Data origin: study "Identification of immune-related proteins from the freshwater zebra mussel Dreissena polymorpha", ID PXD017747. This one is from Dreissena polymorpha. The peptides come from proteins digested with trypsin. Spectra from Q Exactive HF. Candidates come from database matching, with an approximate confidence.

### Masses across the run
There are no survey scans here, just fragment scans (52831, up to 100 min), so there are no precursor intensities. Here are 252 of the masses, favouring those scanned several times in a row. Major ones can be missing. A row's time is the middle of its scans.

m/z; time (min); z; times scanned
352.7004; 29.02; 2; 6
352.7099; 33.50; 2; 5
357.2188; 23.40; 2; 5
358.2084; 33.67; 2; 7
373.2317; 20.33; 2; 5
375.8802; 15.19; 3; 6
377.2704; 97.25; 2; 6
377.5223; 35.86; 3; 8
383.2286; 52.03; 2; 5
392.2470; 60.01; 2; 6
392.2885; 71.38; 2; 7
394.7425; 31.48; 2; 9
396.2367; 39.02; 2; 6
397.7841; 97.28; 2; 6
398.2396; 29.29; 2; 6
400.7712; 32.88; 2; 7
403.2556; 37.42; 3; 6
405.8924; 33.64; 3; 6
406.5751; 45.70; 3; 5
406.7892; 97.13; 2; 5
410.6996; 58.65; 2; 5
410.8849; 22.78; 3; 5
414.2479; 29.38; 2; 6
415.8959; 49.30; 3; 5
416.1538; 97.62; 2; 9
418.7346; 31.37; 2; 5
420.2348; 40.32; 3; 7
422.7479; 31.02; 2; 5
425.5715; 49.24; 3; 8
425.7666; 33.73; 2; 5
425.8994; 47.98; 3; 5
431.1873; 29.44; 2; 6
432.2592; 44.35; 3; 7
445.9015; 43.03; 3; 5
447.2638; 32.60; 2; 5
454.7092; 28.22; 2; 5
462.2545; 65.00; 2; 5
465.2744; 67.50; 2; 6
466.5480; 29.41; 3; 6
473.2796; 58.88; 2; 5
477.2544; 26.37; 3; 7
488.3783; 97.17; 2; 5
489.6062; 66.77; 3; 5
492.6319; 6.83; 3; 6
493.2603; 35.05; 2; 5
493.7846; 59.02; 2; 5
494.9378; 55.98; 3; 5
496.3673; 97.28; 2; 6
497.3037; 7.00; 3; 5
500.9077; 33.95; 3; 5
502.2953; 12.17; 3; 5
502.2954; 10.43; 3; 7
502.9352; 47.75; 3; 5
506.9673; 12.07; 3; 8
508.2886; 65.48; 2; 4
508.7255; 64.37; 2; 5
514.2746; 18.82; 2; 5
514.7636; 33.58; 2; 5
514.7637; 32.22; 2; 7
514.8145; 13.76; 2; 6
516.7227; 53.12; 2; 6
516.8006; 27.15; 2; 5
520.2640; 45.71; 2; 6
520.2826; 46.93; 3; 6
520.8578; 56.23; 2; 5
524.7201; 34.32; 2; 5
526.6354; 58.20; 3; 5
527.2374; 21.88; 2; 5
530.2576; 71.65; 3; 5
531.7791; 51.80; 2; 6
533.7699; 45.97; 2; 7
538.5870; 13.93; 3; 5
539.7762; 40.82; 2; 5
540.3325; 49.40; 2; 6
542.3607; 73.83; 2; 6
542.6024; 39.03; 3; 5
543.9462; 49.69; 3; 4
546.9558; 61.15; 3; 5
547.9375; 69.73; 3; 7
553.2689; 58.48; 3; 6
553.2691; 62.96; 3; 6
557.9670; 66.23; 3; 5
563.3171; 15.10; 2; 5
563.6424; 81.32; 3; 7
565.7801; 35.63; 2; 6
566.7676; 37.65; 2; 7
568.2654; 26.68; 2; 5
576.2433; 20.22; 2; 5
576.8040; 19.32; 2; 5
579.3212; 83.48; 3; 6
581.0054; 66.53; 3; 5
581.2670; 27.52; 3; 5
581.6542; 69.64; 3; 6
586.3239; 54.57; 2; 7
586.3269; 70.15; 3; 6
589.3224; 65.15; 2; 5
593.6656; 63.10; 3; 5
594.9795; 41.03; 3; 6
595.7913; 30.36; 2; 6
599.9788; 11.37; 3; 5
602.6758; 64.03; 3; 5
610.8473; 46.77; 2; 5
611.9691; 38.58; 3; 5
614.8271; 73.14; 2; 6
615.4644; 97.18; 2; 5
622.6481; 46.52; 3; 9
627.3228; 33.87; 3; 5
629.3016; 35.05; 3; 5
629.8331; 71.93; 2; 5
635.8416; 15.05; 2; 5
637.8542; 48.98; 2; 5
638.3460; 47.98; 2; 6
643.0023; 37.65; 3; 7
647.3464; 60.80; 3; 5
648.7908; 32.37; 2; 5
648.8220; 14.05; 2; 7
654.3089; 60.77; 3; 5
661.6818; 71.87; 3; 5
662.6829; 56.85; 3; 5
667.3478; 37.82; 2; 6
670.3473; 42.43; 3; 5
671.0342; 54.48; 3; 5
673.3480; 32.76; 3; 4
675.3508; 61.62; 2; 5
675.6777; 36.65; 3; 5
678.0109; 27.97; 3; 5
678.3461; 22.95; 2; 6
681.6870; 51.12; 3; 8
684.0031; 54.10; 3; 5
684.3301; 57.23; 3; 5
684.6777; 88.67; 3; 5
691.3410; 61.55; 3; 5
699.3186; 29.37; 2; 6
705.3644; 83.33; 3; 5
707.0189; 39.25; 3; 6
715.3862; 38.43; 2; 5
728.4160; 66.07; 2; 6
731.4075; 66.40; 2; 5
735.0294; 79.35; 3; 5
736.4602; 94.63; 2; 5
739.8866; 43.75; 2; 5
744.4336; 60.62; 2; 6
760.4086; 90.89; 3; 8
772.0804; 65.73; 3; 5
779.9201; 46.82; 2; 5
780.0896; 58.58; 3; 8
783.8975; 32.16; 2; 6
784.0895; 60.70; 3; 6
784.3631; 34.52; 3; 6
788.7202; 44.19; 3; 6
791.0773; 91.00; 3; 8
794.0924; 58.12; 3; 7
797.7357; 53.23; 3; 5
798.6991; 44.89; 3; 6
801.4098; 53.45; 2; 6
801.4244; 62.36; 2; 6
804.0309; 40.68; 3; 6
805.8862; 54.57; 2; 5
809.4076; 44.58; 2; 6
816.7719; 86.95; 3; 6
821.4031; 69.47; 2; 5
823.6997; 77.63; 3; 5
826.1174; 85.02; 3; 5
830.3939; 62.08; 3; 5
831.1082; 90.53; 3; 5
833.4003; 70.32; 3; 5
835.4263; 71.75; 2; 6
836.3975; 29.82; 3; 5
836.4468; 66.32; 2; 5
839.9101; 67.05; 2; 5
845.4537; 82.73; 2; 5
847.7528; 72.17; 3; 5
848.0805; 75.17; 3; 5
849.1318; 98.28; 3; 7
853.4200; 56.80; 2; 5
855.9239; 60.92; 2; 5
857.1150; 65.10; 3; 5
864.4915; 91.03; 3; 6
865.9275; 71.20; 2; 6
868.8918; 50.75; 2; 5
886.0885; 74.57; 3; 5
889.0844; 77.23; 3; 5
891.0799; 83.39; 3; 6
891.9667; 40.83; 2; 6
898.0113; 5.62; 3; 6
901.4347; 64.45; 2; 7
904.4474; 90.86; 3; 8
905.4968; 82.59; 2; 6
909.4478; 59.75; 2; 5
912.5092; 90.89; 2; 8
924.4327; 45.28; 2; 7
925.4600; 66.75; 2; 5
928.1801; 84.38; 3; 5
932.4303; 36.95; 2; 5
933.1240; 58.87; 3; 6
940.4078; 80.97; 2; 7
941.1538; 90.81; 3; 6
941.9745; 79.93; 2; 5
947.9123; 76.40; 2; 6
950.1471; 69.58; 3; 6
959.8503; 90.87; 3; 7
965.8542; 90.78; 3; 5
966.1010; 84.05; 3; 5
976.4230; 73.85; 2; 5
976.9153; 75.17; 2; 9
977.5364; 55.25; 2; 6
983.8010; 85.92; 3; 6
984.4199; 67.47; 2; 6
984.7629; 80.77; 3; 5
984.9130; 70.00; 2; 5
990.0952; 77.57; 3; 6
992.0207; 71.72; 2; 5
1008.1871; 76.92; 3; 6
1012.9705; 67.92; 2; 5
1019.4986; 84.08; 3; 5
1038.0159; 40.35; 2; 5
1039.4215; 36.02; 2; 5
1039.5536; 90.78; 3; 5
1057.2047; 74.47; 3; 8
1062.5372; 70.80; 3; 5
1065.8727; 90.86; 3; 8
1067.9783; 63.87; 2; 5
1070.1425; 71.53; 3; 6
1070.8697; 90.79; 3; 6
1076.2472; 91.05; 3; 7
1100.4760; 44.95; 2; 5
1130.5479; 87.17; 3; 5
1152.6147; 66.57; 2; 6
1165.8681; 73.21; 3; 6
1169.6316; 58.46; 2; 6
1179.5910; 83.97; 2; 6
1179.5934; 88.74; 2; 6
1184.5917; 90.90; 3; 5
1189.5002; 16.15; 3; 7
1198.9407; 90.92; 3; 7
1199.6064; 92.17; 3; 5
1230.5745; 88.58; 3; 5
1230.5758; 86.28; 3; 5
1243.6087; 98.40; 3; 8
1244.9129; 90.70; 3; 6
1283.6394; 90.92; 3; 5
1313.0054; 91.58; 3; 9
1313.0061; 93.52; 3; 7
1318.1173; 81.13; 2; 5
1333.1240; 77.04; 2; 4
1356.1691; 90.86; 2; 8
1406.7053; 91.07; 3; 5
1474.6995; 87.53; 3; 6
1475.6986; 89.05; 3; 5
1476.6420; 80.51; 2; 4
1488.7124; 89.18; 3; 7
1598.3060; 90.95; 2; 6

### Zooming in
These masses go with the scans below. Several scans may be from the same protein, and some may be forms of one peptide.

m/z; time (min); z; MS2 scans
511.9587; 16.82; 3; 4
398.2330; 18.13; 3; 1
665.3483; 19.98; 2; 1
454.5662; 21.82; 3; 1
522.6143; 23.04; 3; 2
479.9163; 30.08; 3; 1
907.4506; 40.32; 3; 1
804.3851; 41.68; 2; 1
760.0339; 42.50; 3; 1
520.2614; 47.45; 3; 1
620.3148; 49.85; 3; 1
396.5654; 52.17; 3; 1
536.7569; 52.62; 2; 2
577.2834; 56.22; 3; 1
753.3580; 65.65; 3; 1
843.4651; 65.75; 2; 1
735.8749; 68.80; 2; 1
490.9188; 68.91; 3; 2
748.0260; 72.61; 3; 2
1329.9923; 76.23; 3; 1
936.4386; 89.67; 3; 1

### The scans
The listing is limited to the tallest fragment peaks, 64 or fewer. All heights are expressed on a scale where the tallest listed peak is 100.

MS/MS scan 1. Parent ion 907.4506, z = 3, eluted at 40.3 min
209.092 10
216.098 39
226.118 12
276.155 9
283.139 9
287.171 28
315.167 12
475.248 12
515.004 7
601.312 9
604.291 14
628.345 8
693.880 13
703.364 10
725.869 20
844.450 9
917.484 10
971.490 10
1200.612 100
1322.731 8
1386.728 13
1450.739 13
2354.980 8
Likeliest peptide: SAGVKGQVDEYSGNKPGETIVEQAEK (confidence 0.90)
From: UspA domain-containing protein (DPMN_121496, A0A9D4GTN8)
Ions assigned:
m/z 216.098: b3
m/z 276.155: y2
m/z 287.171: a4
m/z 315.167: b4
m/z 475.248: y4
m/z 604.291: y5
m/z 628.345: b7
m/z 703.364: y6
m/z 917.484: y8
m/z 971.490: b10
m/z 1200.612: y11

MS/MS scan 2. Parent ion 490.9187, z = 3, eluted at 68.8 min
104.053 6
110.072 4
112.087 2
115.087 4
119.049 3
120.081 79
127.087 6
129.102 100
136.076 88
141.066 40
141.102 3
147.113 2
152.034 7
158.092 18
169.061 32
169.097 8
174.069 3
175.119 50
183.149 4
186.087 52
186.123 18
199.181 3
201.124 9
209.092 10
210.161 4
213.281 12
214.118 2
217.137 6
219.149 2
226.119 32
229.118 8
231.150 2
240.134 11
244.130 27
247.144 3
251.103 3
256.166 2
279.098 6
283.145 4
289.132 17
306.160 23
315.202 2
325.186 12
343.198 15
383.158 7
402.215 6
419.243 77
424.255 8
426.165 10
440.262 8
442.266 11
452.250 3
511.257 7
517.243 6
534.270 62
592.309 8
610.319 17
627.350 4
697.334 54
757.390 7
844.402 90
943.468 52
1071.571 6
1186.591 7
Likeliest peptide: ANVDKVFYDLMR (confidence 0.99)
From: small monomeric GTPase (DPMN_059928, A0A9D4C4B5)
Ions assigned:
m/z 104.053: M immonium
m/z 112.087: R-17 immonium
m/z 120.081: F immonium
m/z 136.076: Y immonium
m/z 158.092: a2
m/z 169.061: b2-17
m/z 175.119: y1
m/z 186.087: b2
m/z 186.123: int(NV-28)
m/z 201.124: int(DL-28)
m/z 214.118: int(NV)
m/z 219.149: int(VF-28)
m/z 229.118: int(DL)
m/z 244.130: int(DK)
m/z 247.144: int(VF)
m/z 251.103: int(YD-28)
m/z 279.098: int(YD)
m/z 289.132: y2-17
m/z 306.160: y2
m/z 343.198: int(VDK)
m/z 383.158: b4-17
m/z 402.215: y3-17
m/z 419.243: y3
m/z 426.165: int(FYD)
m/z 442.266: int(VDKV)
m/z 511.257: b5-17
m/z 517.243: y4-17
m/z 534.270: y4
m/z 610.319: b6-17
m/z 627.350: b6
m/z 697.334: y5
m/z 757.390: b7-17
m/z 844.402: y6
m/z 943.468: y7
m/z 1071.571: y8
m/z 1186.591: y9

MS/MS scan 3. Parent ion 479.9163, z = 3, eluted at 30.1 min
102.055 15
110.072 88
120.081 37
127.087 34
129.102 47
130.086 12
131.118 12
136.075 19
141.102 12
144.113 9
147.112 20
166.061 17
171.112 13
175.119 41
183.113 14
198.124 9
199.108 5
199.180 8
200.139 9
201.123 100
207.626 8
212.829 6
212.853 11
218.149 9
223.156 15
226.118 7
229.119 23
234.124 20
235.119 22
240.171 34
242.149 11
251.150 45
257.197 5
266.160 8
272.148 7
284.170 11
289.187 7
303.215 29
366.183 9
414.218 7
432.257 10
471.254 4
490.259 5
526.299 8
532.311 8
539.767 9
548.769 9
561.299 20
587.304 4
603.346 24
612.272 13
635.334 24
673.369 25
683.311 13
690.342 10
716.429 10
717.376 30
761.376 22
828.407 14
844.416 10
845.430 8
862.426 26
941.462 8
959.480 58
Likeliest peptide: DLLHPTAEEEKR (confidence 0.99)
From: 40S ribosomal protein S27 (DPMN_033267, A0A9D4M6P5)
Ions assigned:
m/z 102.055: E immonium
m/z 110.072: H immonium
m/z 171.112: int(PT-28)
m/z 175.119: y1
m/z 199.108: int(PT)
m/z 201.123: a2
m/z 207.626: y3-18^2
m/z 223.156: int(LH-28)
m/z 229.119: b2
m/z 235.119: int(HP)
m/z 251.150: int(LH)
m/z 272.148: y4-18^2
m/z 303.215: y2
m/z 366.183: y9^3
m/z 432.257: y3
m/z 539.767: y9-18^2
m/z 548.769: y9^2
m/z 561.299: y4
m/z 690.342: y5
m/z 761.376: y6
m/z 844.416: y7-18
m/z 862.426: y7
m/z 941.462: y8-18
m/z 959.480: y8

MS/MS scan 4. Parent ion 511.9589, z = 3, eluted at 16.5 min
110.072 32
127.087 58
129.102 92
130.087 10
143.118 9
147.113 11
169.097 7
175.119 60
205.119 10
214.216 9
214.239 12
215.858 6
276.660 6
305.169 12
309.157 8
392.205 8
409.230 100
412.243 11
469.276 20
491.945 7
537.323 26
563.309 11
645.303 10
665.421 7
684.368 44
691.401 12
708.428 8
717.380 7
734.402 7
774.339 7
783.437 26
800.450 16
Likeliest peptide: no reliable match

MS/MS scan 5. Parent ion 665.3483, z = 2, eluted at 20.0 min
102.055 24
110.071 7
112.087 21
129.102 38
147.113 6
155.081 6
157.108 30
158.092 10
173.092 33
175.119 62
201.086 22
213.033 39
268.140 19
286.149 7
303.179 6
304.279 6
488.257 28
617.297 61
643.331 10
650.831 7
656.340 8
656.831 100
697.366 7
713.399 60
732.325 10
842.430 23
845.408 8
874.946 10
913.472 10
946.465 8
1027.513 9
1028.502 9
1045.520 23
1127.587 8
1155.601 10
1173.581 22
Likeliest peptide: RQVTLDEANQR (confidence 0.99)
From: small monomeric GTPase (DPMN_059928, A0A9D4C4B5)
Ions assigned:
m/z 102.055: E immonium
m/z 112.087: R-17 immonium
m/z 157.108: y1-18
m/z 158.092: y1-17
m/z 173.092: int(EA-28)
m/z 175.119: y1
m/z 201.086: int(EA)
m/z 268.140: b2-17
m/z 286.149: y2-17
m/z 303.179: y2
m/z 488.257: y4
m/z 617.297: y5
m/z 656.340: p-18^2
m/z 656.831: p-17^2
m/z 713.399: b6
m/z 732.325: y6
m/z 842.430: b7
m/z 845.408: y7
m/z 913.472: b8
m/z 946.465: y8
m/z 1027.513: b9
m/z 1028.502: y9-17
m/z 1045.520: y9
m/z 1173.581: y10

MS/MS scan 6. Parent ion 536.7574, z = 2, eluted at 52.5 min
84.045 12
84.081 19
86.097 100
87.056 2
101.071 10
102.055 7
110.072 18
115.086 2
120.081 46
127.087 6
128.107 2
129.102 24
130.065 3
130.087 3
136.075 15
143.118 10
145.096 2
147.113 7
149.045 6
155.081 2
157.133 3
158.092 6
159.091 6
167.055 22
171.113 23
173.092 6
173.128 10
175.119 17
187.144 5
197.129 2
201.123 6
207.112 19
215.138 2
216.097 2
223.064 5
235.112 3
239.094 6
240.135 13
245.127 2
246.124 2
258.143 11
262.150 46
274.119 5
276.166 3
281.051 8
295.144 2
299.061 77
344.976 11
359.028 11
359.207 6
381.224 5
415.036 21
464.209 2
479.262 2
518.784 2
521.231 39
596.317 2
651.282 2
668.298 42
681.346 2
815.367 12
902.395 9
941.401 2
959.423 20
Likeliest peptide: LGSFFGSDSR (confidence 0.99)
From: EGF-like domain-containing protein (DPMN_003895, A0A9D4MP67)
Ions assigned:
m/z 86.097: L/I immonium
m/z 120.081: F immonium
m/z 143.118: a2
m/z 158.092: y1-17
m/z 171.113: b2
m/z 175.119: y1
m/z 240.135: b3-18
m/z 245.127: y2-17
m/z 258.143: b3
m/z 262.150: y2
m/z 295.144: int(FF)
m/z 464.209: y4
m/z 521.231: y5
m/z 668.298: y6
m/z 815.367: y7
m/z 902.395: y8
m/z 941.401: y9-18
m/z 959.423: y9

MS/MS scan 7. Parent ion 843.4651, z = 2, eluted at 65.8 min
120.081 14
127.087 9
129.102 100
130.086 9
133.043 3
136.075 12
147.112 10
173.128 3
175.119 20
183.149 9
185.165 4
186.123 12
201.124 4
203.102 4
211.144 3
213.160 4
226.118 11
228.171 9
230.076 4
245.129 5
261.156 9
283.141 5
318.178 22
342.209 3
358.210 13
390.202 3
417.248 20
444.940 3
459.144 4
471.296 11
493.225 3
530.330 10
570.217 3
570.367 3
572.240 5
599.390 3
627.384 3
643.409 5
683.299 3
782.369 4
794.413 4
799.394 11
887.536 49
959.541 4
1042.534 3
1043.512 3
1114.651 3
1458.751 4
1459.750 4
Likeliest peptide: VKNDDNIPFLLVGNK (confidence 0.99)
From: small monomeric GTPase (DPMN_059928, A0A9D4C4B5)
Ions assigned:
m/z 120.081: F immonium
m/z 129.102: y1-18
m/z 130.086: y1-17
m/z 147.112: y1
m/z 185.165: int(LV-28)
m/z 211.144: b2-17
m/z 213.160: int(LV)
m/z 228.171: b2
m/z 230.076: int(ND)
m/z 245.129: int(PF)
m/z 261.156: y2
m/z 318.178: y3
m/z 342.209: b3
m/z 358.210: int(IPF)
m/z 417.248: y4
m/z 459.144: int(NDDN)
m/z 471.296: int(IPFL)
m/z 530.330: y5
m/z 570.367: int(PFLLV)
m/z 627.384: int(PFLLVG)
m/z 643.409: y6
m/z 782.369: b7-17
m/z 799.394: b7
m/z 887.536: y8
m/z 1043.512: b9
m/z 1114.651: y10
m/z 1458.751: y13
m/z 1459.750: y13+i

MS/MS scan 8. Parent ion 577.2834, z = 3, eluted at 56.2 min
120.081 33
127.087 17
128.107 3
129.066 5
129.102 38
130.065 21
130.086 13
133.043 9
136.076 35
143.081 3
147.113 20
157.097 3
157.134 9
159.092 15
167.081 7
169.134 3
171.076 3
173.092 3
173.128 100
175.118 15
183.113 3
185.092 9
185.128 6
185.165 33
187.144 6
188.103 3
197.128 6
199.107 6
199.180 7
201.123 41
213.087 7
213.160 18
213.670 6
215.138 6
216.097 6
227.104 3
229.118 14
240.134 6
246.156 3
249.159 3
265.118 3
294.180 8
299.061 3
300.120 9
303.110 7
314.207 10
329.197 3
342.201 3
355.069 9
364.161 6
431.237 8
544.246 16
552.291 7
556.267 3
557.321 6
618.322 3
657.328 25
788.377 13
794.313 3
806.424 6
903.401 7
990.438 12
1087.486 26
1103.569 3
Likeliest peptide: SILVETPSDMPEHFK (confidence 0.90)
From: EGF-like domain-containing protein (DPMN_003895, A0A9D4MP67)
Ions assigned:
m/z 120.081: F immonium
m/z 129.102: y1-18
m/z 130.086: y1-17
m/z 147.113: y1
m/z 157.097: int(PS-28)
m/z 167.081: int(PS-18)
m/z 173.128: a2
m/z 183.113: b2-18
m/z 185.092: int(PS)
m/z 185.165: int(LV-28)
m/z 199.107: int(TP)
m/z 201.123: b2
m/z 213.160: int(LV)
m/z 227.104: int(PE)
m/z 229.118: int(VE)
m/z 294.180: y2
m/z 300.120: int(PSD)
m/z 314.207: b3
m/z 342.201: int(LVE)
m/z 364.161: int(PEH)
m/z 431.237: y3
m/z 544.246: y9^2
m/z 657.328: y5
m/z 788.377: y6
m/z 903.401: y7
m/z 990.438: y8
m/z 1087.486: y9

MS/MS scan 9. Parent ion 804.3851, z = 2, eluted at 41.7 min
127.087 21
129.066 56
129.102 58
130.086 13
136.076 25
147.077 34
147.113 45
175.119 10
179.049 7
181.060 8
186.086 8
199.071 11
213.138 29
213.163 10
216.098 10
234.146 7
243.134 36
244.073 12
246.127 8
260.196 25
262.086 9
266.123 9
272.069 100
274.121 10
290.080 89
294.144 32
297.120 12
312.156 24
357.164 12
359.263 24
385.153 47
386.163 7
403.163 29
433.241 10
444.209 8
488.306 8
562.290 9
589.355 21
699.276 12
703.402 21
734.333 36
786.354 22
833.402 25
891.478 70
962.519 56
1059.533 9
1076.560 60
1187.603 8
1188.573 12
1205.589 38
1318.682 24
Likeliest peptide: EC[Carbamidomethyl]LENASTNTEVLK (confidence 0.99)
From: Uncharacterized protein (DPMN_174094, A0A9D4E2U0)
Ions assigned:
m/z 129.102: y1-18
m/z 130.086: y1-17
m/z 147.113: y1
m/z 186.086: int(NA)
m/z 216.098: int(TN)
m/z 243.134: int(LE)
m/z 246.127: int(C[Carbamidomethyl]L-28)
m/z 260.196: y2
m/z 262.086: a2
m/z 272.069: b2-18
m/z 274.121: int(C[Carbamidomethyl]L)
m/z 290.080: b2
m/z 359.263: y3
m/z 385.153: b3-18
m/z 403.163: b3
m/z 444.209: int(NTEV)
m/z 488.306: y4
m/z 589.355: y5
m/z 699.276: b6-18
m/z 703.402: y6
m/z 891.478: y8
m/z 962.519: y9
m/z 1059.533: y10-17
m/z 1076.560: y10
m/z 1188.573: y11-17
m/z 1205.589: y11
m/z 1318.682: y12

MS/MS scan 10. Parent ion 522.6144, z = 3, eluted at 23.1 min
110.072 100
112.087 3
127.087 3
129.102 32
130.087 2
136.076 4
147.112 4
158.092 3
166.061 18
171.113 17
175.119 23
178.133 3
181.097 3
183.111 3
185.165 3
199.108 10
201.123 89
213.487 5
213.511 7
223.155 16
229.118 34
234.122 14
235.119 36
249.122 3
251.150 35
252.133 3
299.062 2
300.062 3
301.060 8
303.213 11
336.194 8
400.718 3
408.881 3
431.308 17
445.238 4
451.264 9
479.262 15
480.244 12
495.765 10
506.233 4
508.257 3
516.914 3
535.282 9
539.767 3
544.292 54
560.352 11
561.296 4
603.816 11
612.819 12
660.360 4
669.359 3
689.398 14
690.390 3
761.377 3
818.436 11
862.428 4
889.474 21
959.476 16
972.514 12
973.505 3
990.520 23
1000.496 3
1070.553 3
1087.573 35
Relative to scan 3, the neutral mass is about 128.09 Da heavier. The peaks in common include that scan's b2. Moved by the same mass: that scan's y1 to 303.213 (y2 here), y2 to 431.308 (y3 here), y3 to 560.352 (y4 here), y4 to 689.398 (y5 here), y5 to 818.436 (y6 here).
Likeliest peptide: DLLHPTAEEEKRK (confidence 0.99)
From: 40S ribosomal protein S27 (DPMN_033267, A0A9D4M6P5)
Ions assigned:
m/z 110.072: H immonium
m/z 112.087: R-17 immonium
m/z 129.102: y1-18
m/z 130.087: y1-17
m/z 147.112: y1
m/z 171.113: int(PT-28)
m/z 181.097: int(PT-18)
m/z 199.108: int(PT)
m/z 201.123: a2
m/z 223.155: int(LH-28)
m/z 229.118: b2
m/z 235.119: int(HP)
m/z 251.150: int(LH)
m/z 303.213: y2
m/z 336.194: y5-18^2
m/z 400.718: y6-18^2
m/z 408.881: y10^3
m/z 431.308: y3
m/z 445.238: y7^2
m/z 451.264: a4
m/z 479.262: b4
m/z 495.765: y8^2
m/z 535.282: y9-18^2
m/z 544.292: y9^2
m/z 560.352: y4
m/z 603.816: y10-18^2
m/z 612.819: y10^2
m/z 660.360: y11-18^2
m/z 669.359: y11^2
m/z 689.398: y5
m/z 818.436: y6
m/z 889.474: y7
m/z 972.514: y8-18
m/z 973.505: y8-17
m/z 990.520: y8
m/z 1070.553: y9-17
m/z 1087.573: y9

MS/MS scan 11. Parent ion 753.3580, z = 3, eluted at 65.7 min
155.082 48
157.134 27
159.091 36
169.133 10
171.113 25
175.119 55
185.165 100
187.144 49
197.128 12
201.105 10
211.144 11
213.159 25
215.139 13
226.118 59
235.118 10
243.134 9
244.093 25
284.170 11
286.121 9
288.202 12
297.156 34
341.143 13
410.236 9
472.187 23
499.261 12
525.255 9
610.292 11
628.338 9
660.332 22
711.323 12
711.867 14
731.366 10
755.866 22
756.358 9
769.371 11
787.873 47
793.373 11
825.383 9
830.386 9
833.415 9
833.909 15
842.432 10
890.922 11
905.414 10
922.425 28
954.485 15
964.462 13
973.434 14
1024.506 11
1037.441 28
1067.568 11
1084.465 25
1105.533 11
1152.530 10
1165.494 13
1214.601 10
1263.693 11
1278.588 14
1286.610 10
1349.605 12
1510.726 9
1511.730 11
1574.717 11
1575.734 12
Likeliest peptide: LVGPMADPQALQDEFM[Oxidation]SQHK (confidence 0.99)
From: UspA domain-containing protein (DPMN_121496, A0A9D4GTN8)
Ions assigned:
m/z 185.165: a2
m/z 213.159: b2
m/z 284.170: y2
m/z 286.121: int(GPM)
m/z 297.156: int(PQA)
m/z 341.143: int(DPQ)
m/z 499.261: y4
m/z 755.866: y13-64^2
m/z 787.873: y13^2
m/z 793.373: y6
m/z 922.425: y7
m/z 973.434: y8-64
m/z 1037.441: y8
m/z 1165.494: y9
m/z 1278.588: y10
m/z 1349.605: y11
m/z 1510.726: y13-64
m/z 1511.730: y13-64+i
m/z 1574.717: y13
m/z 1575.734: y13+i

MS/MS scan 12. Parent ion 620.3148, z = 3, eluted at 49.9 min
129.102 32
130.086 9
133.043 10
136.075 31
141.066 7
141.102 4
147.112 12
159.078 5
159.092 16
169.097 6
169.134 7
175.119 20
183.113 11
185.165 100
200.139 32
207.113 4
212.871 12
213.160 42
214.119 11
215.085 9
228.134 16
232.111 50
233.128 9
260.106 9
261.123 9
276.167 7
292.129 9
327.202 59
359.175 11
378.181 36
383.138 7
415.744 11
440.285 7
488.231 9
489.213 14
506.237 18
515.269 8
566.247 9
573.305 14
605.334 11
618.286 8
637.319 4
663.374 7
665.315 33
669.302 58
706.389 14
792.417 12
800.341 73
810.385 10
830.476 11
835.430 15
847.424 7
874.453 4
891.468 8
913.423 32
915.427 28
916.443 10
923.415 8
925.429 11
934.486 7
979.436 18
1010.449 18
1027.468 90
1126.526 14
Likeliest peptide: AHGWNVPYVETSAK[Carbamyl]TR (confidence 0.40)
From: small monomeric GTPase (DPMN_059928, A0A9D4C4B5), if the peptide is right
Ions assigned:
m/z 136.075: Y immonium
m/z 159.092: W immonium
m/z 175.119: y1
m/z 276.167: y2
m/z 566.247: b5
m/z 605.334: y5
m/z 637.319: a6
m/z 665.315: b6
m/z 706.389: y6
m/z 835.430: y7
m/z 925.429: b8
m/z 934.486: y8

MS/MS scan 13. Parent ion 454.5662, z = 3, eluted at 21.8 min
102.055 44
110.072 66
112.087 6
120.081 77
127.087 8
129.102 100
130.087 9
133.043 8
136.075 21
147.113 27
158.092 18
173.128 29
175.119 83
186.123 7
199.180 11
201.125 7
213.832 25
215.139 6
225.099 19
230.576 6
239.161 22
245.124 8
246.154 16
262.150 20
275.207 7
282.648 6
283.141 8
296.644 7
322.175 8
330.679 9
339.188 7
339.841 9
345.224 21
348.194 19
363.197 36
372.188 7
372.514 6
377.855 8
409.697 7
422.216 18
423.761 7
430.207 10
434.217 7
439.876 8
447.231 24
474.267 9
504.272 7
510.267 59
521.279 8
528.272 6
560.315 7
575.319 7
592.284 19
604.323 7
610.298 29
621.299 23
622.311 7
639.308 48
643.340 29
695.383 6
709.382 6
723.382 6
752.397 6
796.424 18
Likeliest peptide: KAHDGTIEFTSR (confidence 0.99)
From: non-specific serine/threonine protein kinase (DPMN_096915, A0A9D4LAT0)
Ions assigned:
m/z 102.055: E immonium
m/z 110.072: H immonium
m/z 112.087: R-17 immonium
m/z 120.081: F immonium
m/z 158.092: y1-17
m/z 175.119: y1
m/z 215.139: int(TI)
m/z 245.124: y2-17
m/z 262.150: y2
m/z 296.644: b6-18^2
m/z 363.197: y3
m/z 434.217: b4-18
m/z 510.267: y4
m/z 592.284: b6-18
m/z 610.298: b6
m/z 621.299: y5-18
m/z 639.308: y5
m/z 695.383: a7
m/z 723.382: b7
m/z 752.397: y6

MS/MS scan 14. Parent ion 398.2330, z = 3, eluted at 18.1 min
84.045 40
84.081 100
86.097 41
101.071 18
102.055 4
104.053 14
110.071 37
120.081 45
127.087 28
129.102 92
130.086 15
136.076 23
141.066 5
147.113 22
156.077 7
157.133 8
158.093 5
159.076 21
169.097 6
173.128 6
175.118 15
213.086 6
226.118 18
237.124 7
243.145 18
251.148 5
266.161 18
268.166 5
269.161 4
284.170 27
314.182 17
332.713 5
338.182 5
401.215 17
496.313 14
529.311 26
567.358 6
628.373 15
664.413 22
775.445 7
Likeliest peptide: AK[Carbamyl]ASQPAVIHK (confidence 0.55); else [Carbamyl]-AKASQPAVIHK (confidence 0.30)
From: small monomeric GTPase (DPMN_059928, A0A9D4C4B5)
Ions assigned (top candidate):
m/z 84.045: Q-17 immonium
m/z 84.081: K-17 immonium
m/z 86.097: L/I immonium
m/z 101.071: Q immonium
m/z 110.071: H immonium
m/z 129.102: y1-18
m/z 130.086: y1-17
m/z 147.113: y1
m/z 226.118: b2-17
m/z 243.145: b2
m/z 266.161: y2-18
m/z 268.166: int(PAV)
m/z 284.170: y2
m/z 314.182: b3
m/z 332.713: y6^2
m/z 401.215: b4
m/z 567.358: y5
m/z 664.413: y6
m/z 775.445: y7-17

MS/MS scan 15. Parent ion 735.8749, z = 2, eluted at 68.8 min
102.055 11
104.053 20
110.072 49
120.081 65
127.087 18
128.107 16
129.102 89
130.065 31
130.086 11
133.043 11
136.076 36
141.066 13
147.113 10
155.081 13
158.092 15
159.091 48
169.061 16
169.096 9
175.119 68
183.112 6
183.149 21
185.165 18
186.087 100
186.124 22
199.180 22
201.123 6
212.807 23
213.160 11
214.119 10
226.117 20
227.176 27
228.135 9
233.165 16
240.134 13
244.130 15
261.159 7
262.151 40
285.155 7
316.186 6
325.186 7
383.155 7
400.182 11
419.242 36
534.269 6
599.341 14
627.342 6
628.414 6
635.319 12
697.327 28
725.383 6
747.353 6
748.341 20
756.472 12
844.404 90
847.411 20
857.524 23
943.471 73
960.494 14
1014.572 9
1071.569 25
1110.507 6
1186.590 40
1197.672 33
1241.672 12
Same neutral mass as scan 2, in a different charge state and at about the same time. The peaks in common include that scan's y1, y3, y4, y5, y6, y7, y8 and y9.
Likeliest peptide: ANVDKVFYDLMR (confidence 0.99)
From: small monomeric GTPase (DPMN_059928, A0A9D4C4B5)
Ions assigned:
m/z 104.053: M immonium
m/z 120.081: F immonium
m/z 136.076: Y immonium
m/z 158.092: a2
m/z 169.061: b2-17
m/z 175.119: y1
m/z 186.087: b2
m/z 186.124: int(NV-28)
m/z 214.119: int(NV)
m/z 244.130: int(DK)
m/z 285.155: b3
m/z 383.155: b4-17
m/z 400.182: b4
m/z 419.242: y3
m/z 534.269: y4
m/z 627.342: b6
m/z 697.327: y5
m/z 844.404: y6
m/z 943.471: y7
m/z 1071.569: y8
m/z 1186.590: y9

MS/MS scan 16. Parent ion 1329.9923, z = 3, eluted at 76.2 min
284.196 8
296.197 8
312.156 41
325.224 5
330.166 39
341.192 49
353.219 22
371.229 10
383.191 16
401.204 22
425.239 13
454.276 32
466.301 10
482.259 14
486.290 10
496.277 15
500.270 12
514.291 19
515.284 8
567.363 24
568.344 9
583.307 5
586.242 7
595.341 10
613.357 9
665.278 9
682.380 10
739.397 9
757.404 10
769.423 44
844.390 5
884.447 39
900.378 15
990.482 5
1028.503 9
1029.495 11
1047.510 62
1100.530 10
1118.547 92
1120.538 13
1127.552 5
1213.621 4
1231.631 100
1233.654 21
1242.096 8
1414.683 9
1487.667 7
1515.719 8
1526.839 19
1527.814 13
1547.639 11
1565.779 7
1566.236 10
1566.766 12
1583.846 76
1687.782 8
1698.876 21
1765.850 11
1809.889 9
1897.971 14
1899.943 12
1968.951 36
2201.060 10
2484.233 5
Likeliest peptide: unassigned

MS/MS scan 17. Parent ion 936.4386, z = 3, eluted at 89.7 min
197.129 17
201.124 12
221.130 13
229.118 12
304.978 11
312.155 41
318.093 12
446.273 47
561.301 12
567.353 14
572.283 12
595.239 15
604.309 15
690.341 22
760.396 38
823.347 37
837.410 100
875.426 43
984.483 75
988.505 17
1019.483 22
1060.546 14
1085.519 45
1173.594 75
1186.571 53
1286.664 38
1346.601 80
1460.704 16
Likeliest peptide: YTTNDIDPVVETLC[Carbamidomethyl]TTFFEDTAVR (confidence 0.90)
From: EGF-like domain-containing protein (DPMN_003895, A0A9D4MP67)
Ions assigned:
m/z 197.129: int(PV)
m/z 201.124: int(DI-28)
m/z 229.118: int(DI)
m/z 312.155: int(DPV)
m/z 446.273: y4
m/z 561.301: y5
m/z 595.239: b5
m/z 690.341: y6
m/z 823.347: b7
m/z 837.410: y7
m/z 984.483: y8
m/z 1019.483: b9
m/z 1085.519: y9
m/z 1186.571: y10
m/z 1346.601: y11

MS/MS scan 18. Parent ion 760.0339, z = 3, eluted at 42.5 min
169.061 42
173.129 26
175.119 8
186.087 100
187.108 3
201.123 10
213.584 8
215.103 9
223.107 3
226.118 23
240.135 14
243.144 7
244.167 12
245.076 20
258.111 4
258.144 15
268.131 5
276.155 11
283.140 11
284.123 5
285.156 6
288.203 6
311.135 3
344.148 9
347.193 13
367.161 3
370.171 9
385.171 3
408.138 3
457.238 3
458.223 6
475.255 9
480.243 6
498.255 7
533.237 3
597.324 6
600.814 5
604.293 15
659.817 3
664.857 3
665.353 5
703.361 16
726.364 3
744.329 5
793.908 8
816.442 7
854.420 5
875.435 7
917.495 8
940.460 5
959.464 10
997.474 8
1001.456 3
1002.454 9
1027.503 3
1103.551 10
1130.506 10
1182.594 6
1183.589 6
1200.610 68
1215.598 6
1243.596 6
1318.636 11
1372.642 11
Compared with scan 1, the neutral mass is about 442.25 Da lighter. Recurring here: that scan's y2, y4, y5, y6, y8 and y11.
Likeliest peptide: GQVDEYSGNKPGETIVEQAEK (confidence 0.99)
From: UspA domain-containing protein (DPMN_121496, A0A9D4GTN8)
Ions assigned:
m/z 169.061: b2-17
m/z 186.087: b2
m/z 187.108: int(VD-28)
m/z 215.103: int(VD)
m/z 243.144: int(NK)
m/z 245.076: int(DE)
m/z 258.111: int(EQ)
m/z 258.144: y2-18
m/z 268.131: b3-17
m/z 276.155: y2
m/z 284.123: int(PGE)
m/z 285.156: b3
m/z 344.148: int(VDE)
m/z 347.193: y3
m/z 385.171: int(PGET)
m/z 408.138: int(DEY)
m/z 457.238: y4-18
m/z 458.223: y4-17
m/z 475.255: y4
m/z 498.255: int(PGETI)
m/z 597.324: int(PGETIV)
m/z 600.814: y11^2
m/z 604.293: y5
m/z 664.857: y12^2
m/z 703.361: y6
m/z 793.908: y15^2
m/z 816.442: y7
m/z 875.435: y16^2
m/z 917.495: y8
m/z 997.474: y18^2
m/z 1103.551: y10
m/z 1182.594: y11-18
m/z 1183.589: y11-17
m/z 1200.610: y11

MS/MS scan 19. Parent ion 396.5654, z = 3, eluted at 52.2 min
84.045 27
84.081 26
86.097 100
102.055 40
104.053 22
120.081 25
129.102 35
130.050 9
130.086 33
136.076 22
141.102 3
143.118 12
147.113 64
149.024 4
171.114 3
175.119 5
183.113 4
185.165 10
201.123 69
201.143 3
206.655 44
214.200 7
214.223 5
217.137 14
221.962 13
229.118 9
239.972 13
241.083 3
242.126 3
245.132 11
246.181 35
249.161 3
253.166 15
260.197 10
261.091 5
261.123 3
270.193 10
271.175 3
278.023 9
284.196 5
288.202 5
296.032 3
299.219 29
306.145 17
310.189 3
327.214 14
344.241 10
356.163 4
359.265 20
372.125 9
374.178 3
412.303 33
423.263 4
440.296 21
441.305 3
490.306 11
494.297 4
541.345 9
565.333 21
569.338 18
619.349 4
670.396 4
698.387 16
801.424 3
Likeliest peptide: LRGIEEMLVK (confidence 0.99)
From: Uncharacterized protein (DPMN_174094, A0A9D4E2U0)
Ions assigned:
m/z 84.045: E-18 immonium
m/z 84.081: K-17 immonium
m/z 86.097: L/I immonium
m/z 102.055: E immonium
m/z 104.053: M immonium
m/z 129.102: y1-18
m/z 130.086: y1-17
m/z 143.118: int(GI-28)
m/z 147.113: y1
m/z 171.114: int(GI)
m/z 217.137: int(ML-28)
m/z 245.132: int(ML)
m/z 246.181: y2
m/z 253.166: b2-17
m/z 261.091: int(EM)
m/z 270.193: b2
m/z 299.219: a3
m/z 310.189: b3-17
m/z 327.214: b3
m/z 359.265: y3
m/z 412.303: a4
m/z 440.296: b4
m/z 490.306: y4
m/z 541.345: a5
m/z 569.338: b5
m/z 619.349: y5
m/z 698.387: b6

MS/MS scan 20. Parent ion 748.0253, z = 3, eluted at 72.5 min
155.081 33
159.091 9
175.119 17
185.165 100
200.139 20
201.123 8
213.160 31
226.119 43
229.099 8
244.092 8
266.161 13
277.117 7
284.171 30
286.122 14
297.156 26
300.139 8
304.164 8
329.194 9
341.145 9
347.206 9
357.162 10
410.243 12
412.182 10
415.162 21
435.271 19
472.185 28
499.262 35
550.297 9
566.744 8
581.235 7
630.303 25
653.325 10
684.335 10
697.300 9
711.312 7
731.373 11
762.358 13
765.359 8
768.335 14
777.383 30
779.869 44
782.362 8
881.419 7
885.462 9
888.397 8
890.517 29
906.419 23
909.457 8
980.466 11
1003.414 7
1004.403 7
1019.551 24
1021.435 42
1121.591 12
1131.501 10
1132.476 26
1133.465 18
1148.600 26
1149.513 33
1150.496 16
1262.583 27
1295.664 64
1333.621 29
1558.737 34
Relative to scan 11, this peptide measures about 16.00 Da lighter. Recurring here: that scan's b2, y2 and y4. Shifted by that mass: scan 11's y6 to 777.383, y7 to 906.419, y8 to 1021.435, y9 to 1149.513, y10 to 1262.583.
Likeliest peptide: LVGPMADPQALQDEFMSQHK (confidence 0.99)
From: UspA domain-containing protein (DPMN_121496, A0A9D4GTN8)
Ions assigned:
m/z 155.081: int(GP)
m/z 185.165: a2
m/z 213.160: b2
m/z 226.119: int(PQ)
m/z 229.099: int(PM)
m/z 244.092: int(QD)
m/z 266.161: y2-18
m/z 277.117: int(EF)
m/z 284.171: y2
m/z 286.122: int(GPM)
m/z 297.156: int(PQA)
m/z 300.139: int(PMA)
m/z 341.145: int(DPQ)
m/z 357.162: int(GPMA)
m/z 410.243: int(PQAL)
m/z 412.182: int(ADPQ)
m/z 415.162: int(PMAD)
m/z 499.262: y4
m/z 566.744: y9-17^2
m/z 630.303: y5
m/z 653.325: int(PQALQD)
m/z 684.335: b7
m/z 777.383: y6
m/z 779.869: y13^2
m/z 888.397: y7-18
m/z 906.419: y7
m/z 909.457: b9
m/z 1004.403: y8-17
m/z 1021.435: y8
m/z 1131.501: y9-18
m/z 1132.476: y9-17
m/z 1149.513: y9
m/z 1262.583: y10
m/z 1333.621: y11
m/z 1558.737: y13
Probably mixed in: AKFEELNIDLFR (2+), giving y1 175.119, b2 200.139, b3 347.206, y3 435.271, y4 550.297, y8 1019.551, y9 1148.600, y10 1295.664

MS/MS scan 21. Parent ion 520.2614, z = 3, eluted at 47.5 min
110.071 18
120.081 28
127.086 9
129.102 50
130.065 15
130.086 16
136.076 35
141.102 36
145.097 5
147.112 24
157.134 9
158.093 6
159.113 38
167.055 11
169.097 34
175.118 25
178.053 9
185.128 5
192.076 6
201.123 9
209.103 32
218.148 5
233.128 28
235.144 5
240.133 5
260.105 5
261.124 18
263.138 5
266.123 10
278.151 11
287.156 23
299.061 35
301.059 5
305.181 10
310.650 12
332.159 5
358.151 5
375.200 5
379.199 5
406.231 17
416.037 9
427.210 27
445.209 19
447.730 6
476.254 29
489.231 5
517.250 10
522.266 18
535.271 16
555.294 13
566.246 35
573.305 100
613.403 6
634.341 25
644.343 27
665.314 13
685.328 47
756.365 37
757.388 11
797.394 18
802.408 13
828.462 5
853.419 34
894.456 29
Likeliest peptide: AHGWNVPYVETSAK (confidence 0.99)
From: small monomeric GTPase (DPMN_059928, A0A9D4C4B5)
Ions assigned:
m/z 110.071: H immonium
m/z 129.102: y1-18
m/z 130.086: y1-17
m/z 136.076: Y immonium
m/z 147.112: y1
m/z 201.123: y2-17
m/z 209.103: b2
m/z 218.148: y2
m/z 266.123: b3
m/z 305.181: y3
m/z 358.151: int(GWN)
m/z 406.231: y4
m/z 447.730: y8^2
m/z 489.231: int(PYVE)
m/z 535.271: y5
m/z 566.246: b5
m/z 634.341: y6
m/z 665.314: b6
m/z 797.394: y7
m/z 894.456: y8
Probably mixed in: MQKEITALAPPTMK (3+), giving b2 260.105, y2 278.151, y3 379.199, y4 476.254, y5 573.305, y6 644.343, b7 802.408, y8 828.462

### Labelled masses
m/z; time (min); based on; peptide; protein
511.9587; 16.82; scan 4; unlabelled; -
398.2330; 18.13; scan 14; AK[Carbamyl]ASQPAVIHK (site uncertain); small monomeric GTPase (A0A9D4C4B5)
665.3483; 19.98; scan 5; RQVTLDEANQR; small monomeric GTPase (A0A9D4C4B5)
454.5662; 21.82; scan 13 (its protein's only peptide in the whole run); KAHDGTIEFTSR; non-specific serine/threonine protein kinase (A0A9D4LAT0) (rests on one peptide)
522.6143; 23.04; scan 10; DLLHPTAEEEKRK; 40S ribosomal protein S27 (A0A9D4M6P5)
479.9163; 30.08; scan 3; DLLHPTAEEEKR; 40S ribosomal protein S27 (A0A9D4M6P5)
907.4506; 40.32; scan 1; SAGVKGQVDEYSGNKPGETIVEQAEK; UspA domain-containing protein (A0A9D4GTN8)
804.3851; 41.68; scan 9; EC[Carbamidomethyl]LENASTNTEVLK; Uncharacterized protein (A0A9D4E2U0)
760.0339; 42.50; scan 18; GQVDEYSGNKPGETIVEQAEK; UspA domain-containing protein (A0A9D4GTN8)
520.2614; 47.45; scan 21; AHGWNVPYVETSAK; small monomeric GTPase (A0A9D4C4B5)
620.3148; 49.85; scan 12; AHGWNVPYVETSAK[Carbamyl]TR (only a guess); small monomeric GTPase (A0A9D4C4B5), if the peptide is right
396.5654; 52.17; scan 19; LRGIEEMLVK; Uncharacterized protein (A0A9D4E2U0)
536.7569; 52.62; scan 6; LGSFFGSDSR; EGF-like domain-containing protein (A0A9D4MP67)
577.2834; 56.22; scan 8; SILVETPSDMPEHFK; EGF-like domain-containing protein (A0A9D4MP67)
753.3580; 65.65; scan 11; LVGPMADPQALQDEFM[Oxidation]SQHK; UspA domain-containing protein (A0A9D4GTN8)
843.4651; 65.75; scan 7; VKNDDNIPFLLVGNK; small monomeric GTPase (A0A9D4C4B5)
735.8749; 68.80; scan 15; ANVDKVFYDLMR; small monomeric GTPase (A0A9D4C4B5)
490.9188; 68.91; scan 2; ANVDKVFYDLMR; small monomeric GTPase (A0A9D4C4B5)
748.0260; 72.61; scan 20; LVGPMADPQALQDEFMSQHK; UspA domain-containing protein (A0A9D4GTN8)
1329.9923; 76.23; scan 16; unlabelled; -
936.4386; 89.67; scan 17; YTTNDIDPVVETLC[Carbamidomethyl]TTFFEDTAVR; EGF-like domain-containing protein (A0A9D4MP67)

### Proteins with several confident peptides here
- Scans 1, 11, 18 and 20: 3 peptides of UspA domain-containing protein (DPMN_121496, A0A9D4GTN8). These scans cover residues 3-22 and 37-62 of its 107 residues.
- Scans 2, 5, 7, 14, 15 and 21: 5 peptides of small monomeric GTPase (DPMN_059928, A0A9D4C4B5). These scans cover residues 5-15, 113-127, 134-158 and 161-172 of its 201 residues. Scan 12 may belong here too.
- Scans 3 and 10: 2 peptides of 40S ribosomal protein S27 (DPMN_033267, A0A9D4M6P5). These scans cover residues 6-18 of its 84 residues.
- Scans 6, 8 and 17: 3 peptides of EGF-like domain-containing protein (DPMN_003895, A0A9D4MP67). These scans cover residues 1585-1608, 3106-3120 and 3200-3209 of its 3333 residues.
- Scans 9 and 19: 2 peptides of Uncharacterized protein (DPMN_174094, A0A9D4E2U0). These scans cover residues 31-40 and 96-109 of its 163 residues.